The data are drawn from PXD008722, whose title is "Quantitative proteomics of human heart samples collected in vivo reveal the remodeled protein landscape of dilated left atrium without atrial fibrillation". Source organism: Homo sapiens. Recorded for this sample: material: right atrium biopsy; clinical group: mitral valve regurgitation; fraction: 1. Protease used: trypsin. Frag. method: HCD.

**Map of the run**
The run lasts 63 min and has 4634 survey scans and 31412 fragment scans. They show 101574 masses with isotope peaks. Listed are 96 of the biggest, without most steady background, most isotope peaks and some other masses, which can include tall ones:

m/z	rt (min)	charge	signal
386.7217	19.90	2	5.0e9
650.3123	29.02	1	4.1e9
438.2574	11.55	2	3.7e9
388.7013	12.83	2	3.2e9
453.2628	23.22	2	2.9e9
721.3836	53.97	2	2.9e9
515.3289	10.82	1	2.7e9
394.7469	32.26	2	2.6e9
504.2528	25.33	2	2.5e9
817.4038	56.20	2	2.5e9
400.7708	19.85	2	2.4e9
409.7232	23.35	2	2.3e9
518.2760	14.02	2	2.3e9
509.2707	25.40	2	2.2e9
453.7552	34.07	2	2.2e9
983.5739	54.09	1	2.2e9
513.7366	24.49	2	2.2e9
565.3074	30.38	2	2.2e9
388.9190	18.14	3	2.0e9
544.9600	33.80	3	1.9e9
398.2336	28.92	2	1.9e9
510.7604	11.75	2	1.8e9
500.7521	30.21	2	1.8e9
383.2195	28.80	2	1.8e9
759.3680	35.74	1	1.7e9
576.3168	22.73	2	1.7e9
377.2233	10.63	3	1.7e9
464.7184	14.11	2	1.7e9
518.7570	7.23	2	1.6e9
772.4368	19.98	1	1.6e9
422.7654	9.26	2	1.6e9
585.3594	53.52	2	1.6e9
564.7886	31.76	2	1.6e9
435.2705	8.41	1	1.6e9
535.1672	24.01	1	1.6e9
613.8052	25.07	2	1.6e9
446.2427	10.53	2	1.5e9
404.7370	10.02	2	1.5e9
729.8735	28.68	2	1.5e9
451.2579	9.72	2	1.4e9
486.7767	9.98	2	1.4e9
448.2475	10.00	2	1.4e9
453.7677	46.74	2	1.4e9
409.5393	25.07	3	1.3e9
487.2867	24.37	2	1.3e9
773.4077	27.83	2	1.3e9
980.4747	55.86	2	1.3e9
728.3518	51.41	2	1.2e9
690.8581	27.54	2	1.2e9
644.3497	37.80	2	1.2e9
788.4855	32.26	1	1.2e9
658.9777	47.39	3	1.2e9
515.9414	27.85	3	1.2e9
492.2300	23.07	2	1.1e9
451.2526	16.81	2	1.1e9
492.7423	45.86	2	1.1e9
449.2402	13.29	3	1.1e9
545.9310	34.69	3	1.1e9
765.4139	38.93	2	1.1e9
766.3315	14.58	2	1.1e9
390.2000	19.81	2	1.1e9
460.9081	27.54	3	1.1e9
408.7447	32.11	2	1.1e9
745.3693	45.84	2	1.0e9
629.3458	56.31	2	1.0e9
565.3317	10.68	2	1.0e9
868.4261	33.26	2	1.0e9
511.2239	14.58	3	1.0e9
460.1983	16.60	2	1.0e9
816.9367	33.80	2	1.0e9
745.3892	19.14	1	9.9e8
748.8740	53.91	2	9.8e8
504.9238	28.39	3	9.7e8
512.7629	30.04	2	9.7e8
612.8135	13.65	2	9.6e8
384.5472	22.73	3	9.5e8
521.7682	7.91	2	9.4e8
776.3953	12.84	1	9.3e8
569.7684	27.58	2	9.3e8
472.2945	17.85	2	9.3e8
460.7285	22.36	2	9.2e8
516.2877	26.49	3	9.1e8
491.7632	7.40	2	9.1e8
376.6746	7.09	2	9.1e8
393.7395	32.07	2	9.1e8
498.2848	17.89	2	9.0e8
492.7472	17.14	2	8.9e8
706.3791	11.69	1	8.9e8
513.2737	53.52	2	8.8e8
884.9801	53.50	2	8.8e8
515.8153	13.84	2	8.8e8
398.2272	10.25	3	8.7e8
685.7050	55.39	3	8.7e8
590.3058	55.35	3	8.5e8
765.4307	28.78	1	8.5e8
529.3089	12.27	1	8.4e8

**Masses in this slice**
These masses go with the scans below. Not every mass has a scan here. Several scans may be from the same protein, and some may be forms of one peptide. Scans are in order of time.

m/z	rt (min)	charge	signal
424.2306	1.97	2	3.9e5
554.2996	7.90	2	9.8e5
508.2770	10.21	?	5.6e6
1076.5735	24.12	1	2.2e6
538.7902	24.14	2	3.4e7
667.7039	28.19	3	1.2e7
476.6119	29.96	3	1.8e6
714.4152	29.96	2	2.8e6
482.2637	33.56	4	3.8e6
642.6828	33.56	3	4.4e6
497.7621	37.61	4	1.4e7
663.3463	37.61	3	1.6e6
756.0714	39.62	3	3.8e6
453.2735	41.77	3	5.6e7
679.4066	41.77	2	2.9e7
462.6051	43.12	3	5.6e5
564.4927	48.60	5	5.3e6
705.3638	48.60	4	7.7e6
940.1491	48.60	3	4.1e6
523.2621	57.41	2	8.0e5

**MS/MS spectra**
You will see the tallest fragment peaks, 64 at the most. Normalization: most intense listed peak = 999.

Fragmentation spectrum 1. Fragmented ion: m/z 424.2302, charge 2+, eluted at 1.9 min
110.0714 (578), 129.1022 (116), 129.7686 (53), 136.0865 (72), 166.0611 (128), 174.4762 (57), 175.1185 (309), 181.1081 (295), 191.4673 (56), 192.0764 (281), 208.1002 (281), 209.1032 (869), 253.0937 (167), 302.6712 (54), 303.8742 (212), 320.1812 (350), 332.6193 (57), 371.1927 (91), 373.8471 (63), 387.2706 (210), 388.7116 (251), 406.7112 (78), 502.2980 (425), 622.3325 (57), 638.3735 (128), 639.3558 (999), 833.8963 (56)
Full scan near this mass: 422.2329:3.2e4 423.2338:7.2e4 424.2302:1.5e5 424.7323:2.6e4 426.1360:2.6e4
Proposed peptide: AHHDIVR (confidence 99%)
Source protein: WD repeat-containing protein 41 (WDR41, Q9HAD4)
Assignments: y1 175.1185, y3 387.2706, y4 502.2980, y5 639.3558, y5^2 320.1812, y6^2 388.7116, b2 209.1032, y5-NH3 622.3325, a2 181.1081, HD internal 253.0937, Imm-H 110.0714

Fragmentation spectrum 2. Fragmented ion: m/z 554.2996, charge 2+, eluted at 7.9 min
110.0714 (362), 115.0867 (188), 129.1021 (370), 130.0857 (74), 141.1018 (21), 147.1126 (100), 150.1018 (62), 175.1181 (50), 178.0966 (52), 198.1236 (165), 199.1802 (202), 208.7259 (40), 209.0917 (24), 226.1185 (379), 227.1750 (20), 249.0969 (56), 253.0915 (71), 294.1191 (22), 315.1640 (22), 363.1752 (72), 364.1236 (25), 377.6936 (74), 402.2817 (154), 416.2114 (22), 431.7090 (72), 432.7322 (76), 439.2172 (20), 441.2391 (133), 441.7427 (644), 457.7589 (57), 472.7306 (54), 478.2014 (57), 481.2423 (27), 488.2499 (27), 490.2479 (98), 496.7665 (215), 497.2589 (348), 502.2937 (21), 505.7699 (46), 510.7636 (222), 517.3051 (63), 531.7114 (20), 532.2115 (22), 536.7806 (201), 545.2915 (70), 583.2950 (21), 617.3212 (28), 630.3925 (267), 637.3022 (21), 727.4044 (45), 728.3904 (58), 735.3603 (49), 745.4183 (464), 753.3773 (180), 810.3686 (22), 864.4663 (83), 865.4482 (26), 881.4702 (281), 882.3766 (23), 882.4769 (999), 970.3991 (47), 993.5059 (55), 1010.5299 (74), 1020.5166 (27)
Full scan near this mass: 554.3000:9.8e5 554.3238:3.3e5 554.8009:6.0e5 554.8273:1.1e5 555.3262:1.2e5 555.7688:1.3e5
Proposed peptide: PQHDLDRVK (confidence 99%)
Source protein: Cytochrome b-c1 complex subunit Rieske, mitochondrial (UQCRFS1, P47985) (or a close relative)
Assignments: y1 147.1126, y3 402.2817, y4 517.3051, y5 630.3925, y6 745.4183, y7 882.4769, y7^2 441.7427, y8 1010.5299, y8^2 505.7699, b2 226.1185, b3 363.1752, b4 478.2014, b7^2 431.7090, b8^2 481.2423, y1-H2O 129.1021, y1-NH3 130.0857, y6-H2O 727.4044, y6-NH3 728.3904, y7-H2O 864.4663, y7-NH3 865.4482, y7-H2O^2 432.7322, y8-NH3 993.5059, y8-H2O^2 496.7665, y8-NH3^2 497.2589, b2-NH3 209.0917, b8-NH3^2 472.7306, a2 198.1236, precursor-H2O^2 545.2915, HD internal 253.0915, Imm-H 110.0714

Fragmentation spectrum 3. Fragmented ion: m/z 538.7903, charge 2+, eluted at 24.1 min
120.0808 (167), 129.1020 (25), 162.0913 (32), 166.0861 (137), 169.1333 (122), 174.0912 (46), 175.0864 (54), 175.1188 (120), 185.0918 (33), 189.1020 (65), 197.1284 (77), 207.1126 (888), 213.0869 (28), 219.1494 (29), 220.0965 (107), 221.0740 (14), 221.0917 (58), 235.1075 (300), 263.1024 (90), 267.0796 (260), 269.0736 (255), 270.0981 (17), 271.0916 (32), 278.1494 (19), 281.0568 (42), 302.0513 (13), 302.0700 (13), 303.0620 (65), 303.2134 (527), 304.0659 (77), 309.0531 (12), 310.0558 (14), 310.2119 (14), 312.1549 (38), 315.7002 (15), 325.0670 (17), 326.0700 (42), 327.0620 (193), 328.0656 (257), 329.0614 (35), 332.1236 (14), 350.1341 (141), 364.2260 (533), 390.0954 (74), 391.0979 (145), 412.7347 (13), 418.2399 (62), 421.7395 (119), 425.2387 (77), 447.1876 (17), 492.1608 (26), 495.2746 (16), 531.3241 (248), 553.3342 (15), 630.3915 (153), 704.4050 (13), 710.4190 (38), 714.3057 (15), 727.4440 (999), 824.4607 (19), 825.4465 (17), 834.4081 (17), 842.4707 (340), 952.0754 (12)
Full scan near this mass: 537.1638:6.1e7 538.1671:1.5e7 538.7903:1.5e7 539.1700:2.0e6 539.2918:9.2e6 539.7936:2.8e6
Proposed peptide: SFDPVLDKR (confidence 99%)
Source protein: Ubiquinone biosynthesis O-methyltransferase, mitochondrial (COQ3, Q9NZJ6)
Assignments: y1 175.1188, y2 303.2134, y3 418.2399, y4 531.3241, y5 630.3915, y5^2 315.7002, y6 727.4440, y6^2 364.2260, y7 842.4707, y7^2 421.7395, y8^2 495.2746, b2 235.1075, b3 350.1341, b4 447.1876, y6-NH3 710.4190, y7-H2O 824.4607, y7-NH3 825.4465, y7-H2O^2 412.7347, b3-H2O 332.1236, a2 207.1126, PV-CO internal 169.1333, DP-CO internal 185.0918, PV internal 197.1284, DP internal 213.0869, FD internal 263.1024, PVL internal 310.2119, DPV internal 312.1549, DPVL internal 425.2387, PVLDK internal 553.3342, Imm-F 120.0808

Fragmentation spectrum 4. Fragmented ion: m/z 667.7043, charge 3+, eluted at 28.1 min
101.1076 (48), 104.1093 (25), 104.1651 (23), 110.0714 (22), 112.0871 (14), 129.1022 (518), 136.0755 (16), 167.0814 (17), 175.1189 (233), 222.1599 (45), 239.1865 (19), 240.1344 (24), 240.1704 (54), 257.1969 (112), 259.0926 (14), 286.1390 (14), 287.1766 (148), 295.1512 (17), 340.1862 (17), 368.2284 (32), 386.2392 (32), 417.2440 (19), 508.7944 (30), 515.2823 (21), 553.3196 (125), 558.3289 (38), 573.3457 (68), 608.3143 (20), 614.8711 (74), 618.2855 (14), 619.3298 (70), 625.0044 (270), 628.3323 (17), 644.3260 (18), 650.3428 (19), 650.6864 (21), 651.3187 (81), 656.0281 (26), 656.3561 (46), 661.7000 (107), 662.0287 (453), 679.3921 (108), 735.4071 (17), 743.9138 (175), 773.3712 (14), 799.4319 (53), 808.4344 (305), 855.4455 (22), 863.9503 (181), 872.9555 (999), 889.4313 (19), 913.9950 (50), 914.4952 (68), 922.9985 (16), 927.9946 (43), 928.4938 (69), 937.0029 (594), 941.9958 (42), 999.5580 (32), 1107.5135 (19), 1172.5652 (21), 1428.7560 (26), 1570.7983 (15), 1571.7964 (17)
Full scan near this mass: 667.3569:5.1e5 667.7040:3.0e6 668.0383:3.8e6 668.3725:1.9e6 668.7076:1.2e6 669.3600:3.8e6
Proposed peptide: unassigned

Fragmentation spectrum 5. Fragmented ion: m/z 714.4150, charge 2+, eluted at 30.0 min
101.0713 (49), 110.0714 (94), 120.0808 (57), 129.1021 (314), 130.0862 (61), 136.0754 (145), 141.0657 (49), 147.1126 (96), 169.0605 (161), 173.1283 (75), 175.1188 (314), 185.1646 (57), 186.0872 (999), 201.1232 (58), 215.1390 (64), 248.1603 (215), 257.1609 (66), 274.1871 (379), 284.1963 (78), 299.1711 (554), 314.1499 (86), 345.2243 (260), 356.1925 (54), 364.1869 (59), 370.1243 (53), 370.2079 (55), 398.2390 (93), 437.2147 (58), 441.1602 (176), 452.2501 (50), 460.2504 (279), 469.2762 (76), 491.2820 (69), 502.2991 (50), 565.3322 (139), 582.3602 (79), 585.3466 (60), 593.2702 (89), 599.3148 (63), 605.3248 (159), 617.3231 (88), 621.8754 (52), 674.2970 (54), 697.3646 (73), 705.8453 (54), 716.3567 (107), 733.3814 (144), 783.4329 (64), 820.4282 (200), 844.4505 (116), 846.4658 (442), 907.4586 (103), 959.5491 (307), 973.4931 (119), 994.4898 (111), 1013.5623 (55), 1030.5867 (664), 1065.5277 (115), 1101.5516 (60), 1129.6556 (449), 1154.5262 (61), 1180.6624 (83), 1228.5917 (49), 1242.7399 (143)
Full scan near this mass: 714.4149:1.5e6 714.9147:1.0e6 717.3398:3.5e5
Proposed peptide: GQIVAILQNKDTK (confidence 99%)
Source protein: Rho guanine nucleotide exchange factor 37 (ARHGEF37, A1IGU5)
Assignments: y1 147.1126, y2 248.1603, y4 491.2820, y5 605.3248, y6 733.3814, y7 846.4658, y8 959.5491, y9 1030.5867, y10 1129.6556, y10^2 565.3322, y11 1242.7399, y11^2 621.8754, b2 186.0872, b3 299.1711, b4 398.2390, b5 469.2762, b6 582.3602, b11 1180.6624, y1-H2O 129.1021, y1-NH3 130.0862, y6-NH3 716.3567, y9-NH3 1013.5623, b2-NH3 169.0605, b5-NH3 452.2501, IVA internal 284.1963, LQN internal 356.1925, Imm-Q 101.0713

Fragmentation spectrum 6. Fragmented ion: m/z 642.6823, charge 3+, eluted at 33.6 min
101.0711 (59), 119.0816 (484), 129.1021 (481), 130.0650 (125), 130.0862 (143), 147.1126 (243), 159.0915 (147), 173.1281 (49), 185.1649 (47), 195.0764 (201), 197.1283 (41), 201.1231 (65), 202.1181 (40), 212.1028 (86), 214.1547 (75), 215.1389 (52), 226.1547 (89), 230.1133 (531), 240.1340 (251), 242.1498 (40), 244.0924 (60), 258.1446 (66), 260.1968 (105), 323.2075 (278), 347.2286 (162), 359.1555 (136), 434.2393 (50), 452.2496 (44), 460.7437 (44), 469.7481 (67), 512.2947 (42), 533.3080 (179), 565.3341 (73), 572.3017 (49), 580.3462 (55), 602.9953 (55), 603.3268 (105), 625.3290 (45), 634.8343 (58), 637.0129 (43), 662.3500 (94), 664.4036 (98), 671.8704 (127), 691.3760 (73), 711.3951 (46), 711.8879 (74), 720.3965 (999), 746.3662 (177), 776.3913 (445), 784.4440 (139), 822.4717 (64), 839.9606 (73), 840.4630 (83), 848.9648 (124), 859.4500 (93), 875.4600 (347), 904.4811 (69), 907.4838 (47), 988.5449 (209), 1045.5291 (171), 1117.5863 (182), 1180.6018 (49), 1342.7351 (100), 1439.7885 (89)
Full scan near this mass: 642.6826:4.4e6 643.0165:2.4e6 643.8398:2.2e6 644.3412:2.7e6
Proposed peptide: TQEKPPKELVNEWSLK (confidence 99%)
Source protein: Charged multivesicular body protein 3 (CHMP3, Q9Y3E7)
Assignments: y1 147.1126, y2 260.1968, y3 347.2286, y4 533.3080, y5 662.3500, y6 776.3913, y7 875.4600, y8 988.5449, y9 1117.5863, y11 1342.7351, y11^2 671.8704, y12 1439.7885, y12^2 720.3965, y13^2 784.4440, y14^2 848.9648, b2 230.1133, b3 359.1555, b8^2 469.7481, y1-H2O 129.1021, y1-NH3 130.0862, y12-H2O^2 711.3951, y12-NH3^2 711.8879, y14-H2O^2 839.9606, y15-NH3^2 904.4811, b2-H2O 212.1028, b8-H2O^2 460.7437, a2 202.1181, SL-CO internal 173.1281, SL internal 201.1231, KP internal 226.1547, EK-H2O internal 240.1340, NE internal 244.0924, EK internal 258.1446, KPP internal 323.2075, EKPP internal 452.2496, PPKEL internal 565.3341, PPKELV internal 664.4036, Imm-Q 101.0711, Imm-W 159.0915, y14-H2O^2+i 840.4630

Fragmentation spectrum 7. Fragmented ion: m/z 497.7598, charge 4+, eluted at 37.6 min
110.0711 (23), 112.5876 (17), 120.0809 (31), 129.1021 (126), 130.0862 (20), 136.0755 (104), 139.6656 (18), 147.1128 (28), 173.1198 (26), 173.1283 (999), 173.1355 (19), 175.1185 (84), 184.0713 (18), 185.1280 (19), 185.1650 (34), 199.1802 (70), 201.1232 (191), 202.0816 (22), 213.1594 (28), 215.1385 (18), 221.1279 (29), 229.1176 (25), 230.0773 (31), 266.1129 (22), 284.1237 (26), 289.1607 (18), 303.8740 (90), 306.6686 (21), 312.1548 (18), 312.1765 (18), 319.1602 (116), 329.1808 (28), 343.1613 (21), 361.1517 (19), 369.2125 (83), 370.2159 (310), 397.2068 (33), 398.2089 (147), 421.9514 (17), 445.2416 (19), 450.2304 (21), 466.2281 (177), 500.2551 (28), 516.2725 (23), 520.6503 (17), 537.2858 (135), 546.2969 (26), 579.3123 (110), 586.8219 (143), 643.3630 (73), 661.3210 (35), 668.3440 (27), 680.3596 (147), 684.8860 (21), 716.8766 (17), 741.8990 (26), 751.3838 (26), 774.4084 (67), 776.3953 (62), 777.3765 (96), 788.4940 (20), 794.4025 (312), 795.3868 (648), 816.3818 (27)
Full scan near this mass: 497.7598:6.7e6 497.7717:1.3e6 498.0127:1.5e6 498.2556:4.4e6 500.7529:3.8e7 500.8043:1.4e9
Proposed peptide: NDIVNM(+15.99)LVGNKIDKENR (confidence 90%)
Source protein: Ras-related protein Rab-18 (RAB18, Q9NP72)
Assignments: y1 175.1185, y2 289.1607, y4 546.2969, y5 661.3210, y6 774.4084, y9^2 537.2858, y10^2 586.8219, y11^2 643.3630, y12^2 716.8766, y13^3 516.2725, b2 230.0773, b3 343.1613, b7 816.3818, y8-NH3^2 500.2551, y12-CH4SO^2 684.8860, a2 202.0816

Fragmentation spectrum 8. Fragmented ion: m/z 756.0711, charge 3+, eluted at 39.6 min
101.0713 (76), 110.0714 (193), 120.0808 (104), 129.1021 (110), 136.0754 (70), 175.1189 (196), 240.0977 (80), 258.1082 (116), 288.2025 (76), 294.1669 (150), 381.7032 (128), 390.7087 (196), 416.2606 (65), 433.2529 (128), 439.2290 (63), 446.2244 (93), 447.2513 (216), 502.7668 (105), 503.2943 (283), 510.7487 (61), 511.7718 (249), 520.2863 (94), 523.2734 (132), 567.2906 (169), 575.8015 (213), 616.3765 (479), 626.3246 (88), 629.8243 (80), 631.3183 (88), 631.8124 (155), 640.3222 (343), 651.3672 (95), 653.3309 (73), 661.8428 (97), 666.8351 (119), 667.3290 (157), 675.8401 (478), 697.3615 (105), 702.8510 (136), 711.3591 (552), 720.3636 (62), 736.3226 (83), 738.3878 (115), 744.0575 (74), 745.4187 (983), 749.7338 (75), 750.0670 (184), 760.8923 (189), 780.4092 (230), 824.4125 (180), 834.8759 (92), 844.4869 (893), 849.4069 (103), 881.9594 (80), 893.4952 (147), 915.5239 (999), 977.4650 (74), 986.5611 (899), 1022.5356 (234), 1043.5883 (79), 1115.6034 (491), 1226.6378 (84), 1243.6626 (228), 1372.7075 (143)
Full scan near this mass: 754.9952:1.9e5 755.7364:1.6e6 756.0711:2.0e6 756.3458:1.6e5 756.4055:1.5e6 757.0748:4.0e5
Proposed peptide: HRTQKEIEQEAAVELSQLR as its M+1 isotope (confidence 99%)
Source protein: Cytochrome b-c1 complex subunit Rieske, mitochondrial (UQCRFS1, P47985)
Assignments: y1 175.1189, y2 288.2025, y3 416.2606, y4 503.2943, y5 616.3765, y6 745.4187, y7 844.4869, y8 915.5239, y9 986.5611, y10 1115.6034, y11 1243.6626, y12 1372.7075, b2 294.1669, b4 523.2734, b5 651.3672, b6 780.4092, b6^2 390.7087, b7 893.4952, b7^2 447.2513, b8 1022.5356, b8^2 511.7718, b9^2 575.8015, b10^2 640.3222, b11^2 675.8401, b12^2 711.3591, b13^2 760.8923, b15^2 881.9594, y11-NH3 1226.6378, b6-H2O^2 381.7032, b8-H2O^2 502.7668, b9-NH3^2 567.2906, b10-H2O^2 631.3183, b10-NH3^2 631.8124, b11-H2O^2 666.8351, b11-NH3^2 667.3290, b12-NH3^2 702.8510, precursor-H2O^3 749.7338, precursor-NH3^3 750.0670, EQ-H2O internal 240.0977, EQ internal 258.1082, Imm-Q 101.0713, Imm-H 110.0714

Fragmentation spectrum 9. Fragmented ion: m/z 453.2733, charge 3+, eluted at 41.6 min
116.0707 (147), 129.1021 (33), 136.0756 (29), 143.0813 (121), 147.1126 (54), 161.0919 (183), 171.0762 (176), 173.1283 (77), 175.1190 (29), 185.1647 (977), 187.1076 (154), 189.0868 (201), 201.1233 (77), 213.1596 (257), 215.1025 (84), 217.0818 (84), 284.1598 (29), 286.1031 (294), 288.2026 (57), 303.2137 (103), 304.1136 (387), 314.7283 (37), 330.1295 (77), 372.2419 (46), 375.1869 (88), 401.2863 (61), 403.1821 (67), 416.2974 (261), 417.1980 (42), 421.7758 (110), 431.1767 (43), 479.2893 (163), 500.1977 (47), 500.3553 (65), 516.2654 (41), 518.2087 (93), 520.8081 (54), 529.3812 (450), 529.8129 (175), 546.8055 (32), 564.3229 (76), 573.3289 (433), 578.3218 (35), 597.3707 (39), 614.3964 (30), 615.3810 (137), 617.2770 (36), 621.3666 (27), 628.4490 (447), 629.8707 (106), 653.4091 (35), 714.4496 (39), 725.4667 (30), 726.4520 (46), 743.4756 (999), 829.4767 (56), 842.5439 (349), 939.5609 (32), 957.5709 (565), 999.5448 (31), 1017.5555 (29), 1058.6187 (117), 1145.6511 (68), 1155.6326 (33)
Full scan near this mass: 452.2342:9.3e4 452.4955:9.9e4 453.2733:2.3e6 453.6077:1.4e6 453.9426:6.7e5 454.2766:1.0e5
Proposed peptide: VLSTDVDVILRK (confidence 99%)
Source protein: Palmitoyl-protein thioesterase ABHD10, mitochondrial (ABHD10, Q9NUJ1)
Assignments: y1 147.1126, y2 303.2137, y3 416.2974, y4 529.3812, y5 628.4490, y5^2 314.7283, y6 743.4756, y6^2 372.2419, y7 842.5439, y7^2 421.7758, y8 957.5709, y8^2 479.2893, y9 1058.6187, y9^2 529.8129, y10 1145.6511, y10^2 573.3289, y11^2 629.8707, b2 213.1596, b5 516.2654, y1-H2O 129.1021, y6-H2O 725.4667, y6-NH3 726.4520, y8-H2O 939.5609, y9-H2O^2 520.8081, y10-H2O^2 564.3229, a2 185.1647, ST-CO internal 161.0919, ST-H2O internal 171.0762, LS-CO internal 173.1283, DV-CO internal 187.1076, ST internal 189.0868, LS internal 201.1233, DV internal 215.1025, TD internal 217.0818, STD-H2O internal 286.1031, STD internal 304.1136, DVD internal 330.1295, STDV internal 403.1821, LSTD internal 417.1980, TDVD internal 431.1767

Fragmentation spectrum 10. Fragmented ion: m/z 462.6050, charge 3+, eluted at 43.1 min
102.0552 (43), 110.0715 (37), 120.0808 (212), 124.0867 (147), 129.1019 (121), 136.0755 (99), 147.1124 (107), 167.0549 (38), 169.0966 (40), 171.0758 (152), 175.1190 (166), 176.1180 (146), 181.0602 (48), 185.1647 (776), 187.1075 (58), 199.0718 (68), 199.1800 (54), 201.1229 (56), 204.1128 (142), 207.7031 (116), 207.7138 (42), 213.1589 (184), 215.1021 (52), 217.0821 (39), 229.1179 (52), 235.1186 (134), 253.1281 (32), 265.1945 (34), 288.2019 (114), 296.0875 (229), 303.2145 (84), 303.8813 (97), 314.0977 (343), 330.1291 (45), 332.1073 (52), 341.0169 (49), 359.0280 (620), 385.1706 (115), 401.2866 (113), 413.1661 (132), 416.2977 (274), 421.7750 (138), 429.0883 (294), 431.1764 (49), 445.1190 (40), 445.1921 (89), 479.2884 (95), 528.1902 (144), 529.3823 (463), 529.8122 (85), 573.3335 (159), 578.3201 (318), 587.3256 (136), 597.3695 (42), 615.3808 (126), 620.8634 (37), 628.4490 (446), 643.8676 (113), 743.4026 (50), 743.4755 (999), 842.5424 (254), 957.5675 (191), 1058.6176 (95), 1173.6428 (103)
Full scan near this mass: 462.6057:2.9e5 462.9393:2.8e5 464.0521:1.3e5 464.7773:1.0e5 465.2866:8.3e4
Compared with scan 9, this peptide measures about 28.00 Da heavier. Shared peaks include scan 9's y5, y6, y7, y7^2, y8, y8^2, y9 and y9^2. Moved by the same mass, divided by the ion's charge: scan 9's y10 to 1173.6428, y10^2 to 587.3256, y11^2 to 643.8676.
Proposed peptide: VLS(+27.99)TDVDVILRK (confidence 90%)
Source protein: Palmitoyl-protein thioesterase ABHD10, mitochondrial (ABHD10, Q9NUJ1)
Assignments: y1 147.1124, y2 303.2145, y3 416.2977, y4 529.3823, y4^2 265.1945, y5 628.4490, y6 743.4755, y7 842.5424, y7^2 421.7750, y8 957.5675, y8^2 479.2884, y9 1058.6176, y9^2 529.8122, y10 1173.6428, y10^2 587.3256, y11^2 643.8676, b2 213.1589, y1-H2O 129.1019, y10-H2O^2 578.3201, a2 185.1647, DV-CO internal 187.1075, S(+27.99)T-H2O internal 199.0718, LS(+27.99)-CO internal 201.1229, DV internal 215.1021, S(+27.99)T internal 217.0821, LS(+27.99) internal 229.1179, S(+27.99)TD-H2O internal 314.0977, DVD internal 330.1291, S(+27.99)TD internal 332.1073, S(+27.99)TDV internal 431.1764, LS(+27.99)TD internal 445.1921

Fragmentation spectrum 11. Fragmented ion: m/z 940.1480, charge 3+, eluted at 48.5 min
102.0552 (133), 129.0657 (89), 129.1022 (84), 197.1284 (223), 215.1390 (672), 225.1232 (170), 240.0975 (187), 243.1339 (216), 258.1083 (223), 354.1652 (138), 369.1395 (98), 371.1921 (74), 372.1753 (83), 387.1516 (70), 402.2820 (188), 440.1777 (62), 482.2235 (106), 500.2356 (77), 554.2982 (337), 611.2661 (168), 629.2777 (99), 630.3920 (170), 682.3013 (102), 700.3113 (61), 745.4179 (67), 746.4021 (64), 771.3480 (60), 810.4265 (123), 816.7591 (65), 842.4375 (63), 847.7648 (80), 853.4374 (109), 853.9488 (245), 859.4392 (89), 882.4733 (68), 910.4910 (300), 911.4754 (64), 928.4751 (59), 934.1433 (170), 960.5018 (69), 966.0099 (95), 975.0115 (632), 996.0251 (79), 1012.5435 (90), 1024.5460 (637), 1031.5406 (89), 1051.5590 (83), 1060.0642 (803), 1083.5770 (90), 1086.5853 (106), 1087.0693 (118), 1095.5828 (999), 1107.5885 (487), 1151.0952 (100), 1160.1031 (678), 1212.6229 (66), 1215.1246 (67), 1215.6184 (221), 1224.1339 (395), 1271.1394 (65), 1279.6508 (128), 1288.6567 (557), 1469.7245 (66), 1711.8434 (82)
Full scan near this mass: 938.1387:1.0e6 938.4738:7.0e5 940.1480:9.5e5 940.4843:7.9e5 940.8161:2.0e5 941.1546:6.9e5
Relative to scan 2, the neutral mass is about 1710.84 Da heavier. Recurring here: that scan's y3, y5, y6 and y7.
Proposed peptide: EIEQEAAVELSQLRDPQHDLDRVK (confidence 99%)
Source protein: Cytochrome b-c1 complex subunit Rieske, mitochondrial (UQCRFS1, P47985)
Assignments: y3 402.2820, y5 630.3920, y6 745.4179, y7 882.4733, y9 1107.5885, y9^2 554.2982, y12^2 746.4021, y13^2 810.4265, y14^2 853.9488, y15^2 910.4910, y16^2 975.0115, y17^2 1024.5460, y18^2 1060.0642, y19^2 1095.5828, y20^2 1160.1031, y21^2 1224.1339, y22^2 1288.6567, y22^3 859.4392, b2 243.1339, b3 372.1753, b4 500.2356, b5 629.2777, b6 700.3113, b7 771.3480, b15 1711.8434, y1-H2O 129.1022, y16-H2O^2 966.0099, y18-NH3^2 1051.5590, y19-H2O^2 1086.5853, y19-NH3^2 1087.0693, y20-H2O^2 1151.0952, y21-H2O^2 1215.1246, y21-NH3^2 1215.6184, y22-H2O^2 1279.6508, b2-H2O 225.1232, b3-H2O 354.1652, b4-H2O 482.2235, b5-H2O 611.2661, b6-H2O 682.3013, a1 102.0552, a2 215.1390, precursor-H2O^3 934.1433, EQ-H2O internal 240.0975, EQ internal 258.1083, EQE-H2O internal 369.1395, IEQ internal 371.1921, EQE internal 387.1516

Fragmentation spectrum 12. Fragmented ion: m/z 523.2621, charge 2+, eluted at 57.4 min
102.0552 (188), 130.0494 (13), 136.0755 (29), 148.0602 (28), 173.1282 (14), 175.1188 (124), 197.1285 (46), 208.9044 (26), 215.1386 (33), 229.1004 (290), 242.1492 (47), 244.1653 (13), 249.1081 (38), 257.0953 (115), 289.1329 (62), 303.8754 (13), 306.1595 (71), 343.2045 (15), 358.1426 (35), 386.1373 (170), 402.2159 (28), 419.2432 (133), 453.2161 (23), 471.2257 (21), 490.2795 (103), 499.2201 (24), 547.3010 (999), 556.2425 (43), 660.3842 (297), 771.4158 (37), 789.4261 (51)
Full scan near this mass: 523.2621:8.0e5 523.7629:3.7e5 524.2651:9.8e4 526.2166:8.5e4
Proposed peptide: C(+39.99)LEIGALMR (confidence 75%)
Source protein: TRIO and F-actin-binding protein (TRIOBP, Q9H2D6), if the peptide is right
Assignments: y1 175.1188, y2 306.1595, y3 419.2432, y4 490.2795, y5 547.3010, y6 660.3842, y7 789.4261, b2 257.0953, b3 386.1373, b4 499.2201, b5 556.2425, y2-NH3 289.1329, y3-NH3 402.2159, y7-H2O 771.4158, a2 229.1004, a3 358.1426, a4 471.2257, IGA internal 242.1492, Imm-E 102.0552

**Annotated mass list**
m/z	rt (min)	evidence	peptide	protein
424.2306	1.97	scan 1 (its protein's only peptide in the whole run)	AHHDIVR	WDR41 (rests on one peptide)
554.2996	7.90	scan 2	PQHDLDRVK	UQCRFS1 (or a close relative)
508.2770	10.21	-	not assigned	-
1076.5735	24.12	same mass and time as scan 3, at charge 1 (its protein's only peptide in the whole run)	SFDPVLDKR	COQ3 (rests on one peptide)
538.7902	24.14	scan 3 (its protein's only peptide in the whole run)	SFDPVLDKR	COQ3 (rests on one peptide)
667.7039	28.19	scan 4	not assigned	-
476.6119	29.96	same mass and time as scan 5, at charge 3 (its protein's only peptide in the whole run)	GQIVAILQNKDTK	ARHGEF37 (rests on one peptide)
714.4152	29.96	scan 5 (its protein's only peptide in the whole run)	GQIVAILQNKDTK	ARHGEF37 (rests on one peptide)
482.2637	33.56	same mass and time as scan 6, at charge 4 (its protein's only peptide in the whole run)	TQEKPPKELVNEWSLK	CHMP3 (rests on one peptide)
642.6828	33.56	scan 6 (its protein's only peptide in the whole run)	TQEKPPKELVNEWSLK	CHMP3 (rests on one peptide)
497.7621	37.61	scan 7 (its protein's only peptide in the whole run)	NDIVNM(+15.99)LVGNKIDKENR	RAB18 (rests on one peptide)
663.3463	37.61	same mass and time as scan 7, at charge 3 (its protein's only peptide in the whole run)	NDIVNM(+15.99)LVGNKIDKENR	RAB18 (rests on one peptide)
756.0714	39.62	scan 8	HRTQKEIEQEAAVELSQLR as its M+1 isotope	UQCRFS1
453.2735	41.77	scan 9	VLSTDVDVILRK	ABHD10
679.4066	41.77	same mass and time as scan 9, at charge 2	VLSTDVDVILRK	ABHD10
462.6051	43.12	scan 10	VLS(+27.99)TDVDVILRK	ABHD10
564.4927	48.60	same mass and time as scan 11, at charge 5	EIEQEAAVELSQLRDPQHDLDRVK	UQCRFS1
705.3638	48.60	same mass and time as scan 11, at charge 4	EIEQEAAVELSQLRDPQHDLDRVK	UQCRFS1
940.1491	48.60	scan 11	EIEQEAAVELSQLRDPQHDLDRVK	UQCRFS1
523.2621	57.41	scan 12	C(+39.99)LEIGALMR (uncertain)	TRIOBP, if the peptide is right

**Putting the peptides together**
- Scans 2, 8 and 11: 3 peptides of Cytochrome b-c1 complex subunit Rieske, mitochondrial (UQCRFS1, P47985). These scans cover residues 178-206 of its 274 residues. 1 of the peptides could also come from a close relative.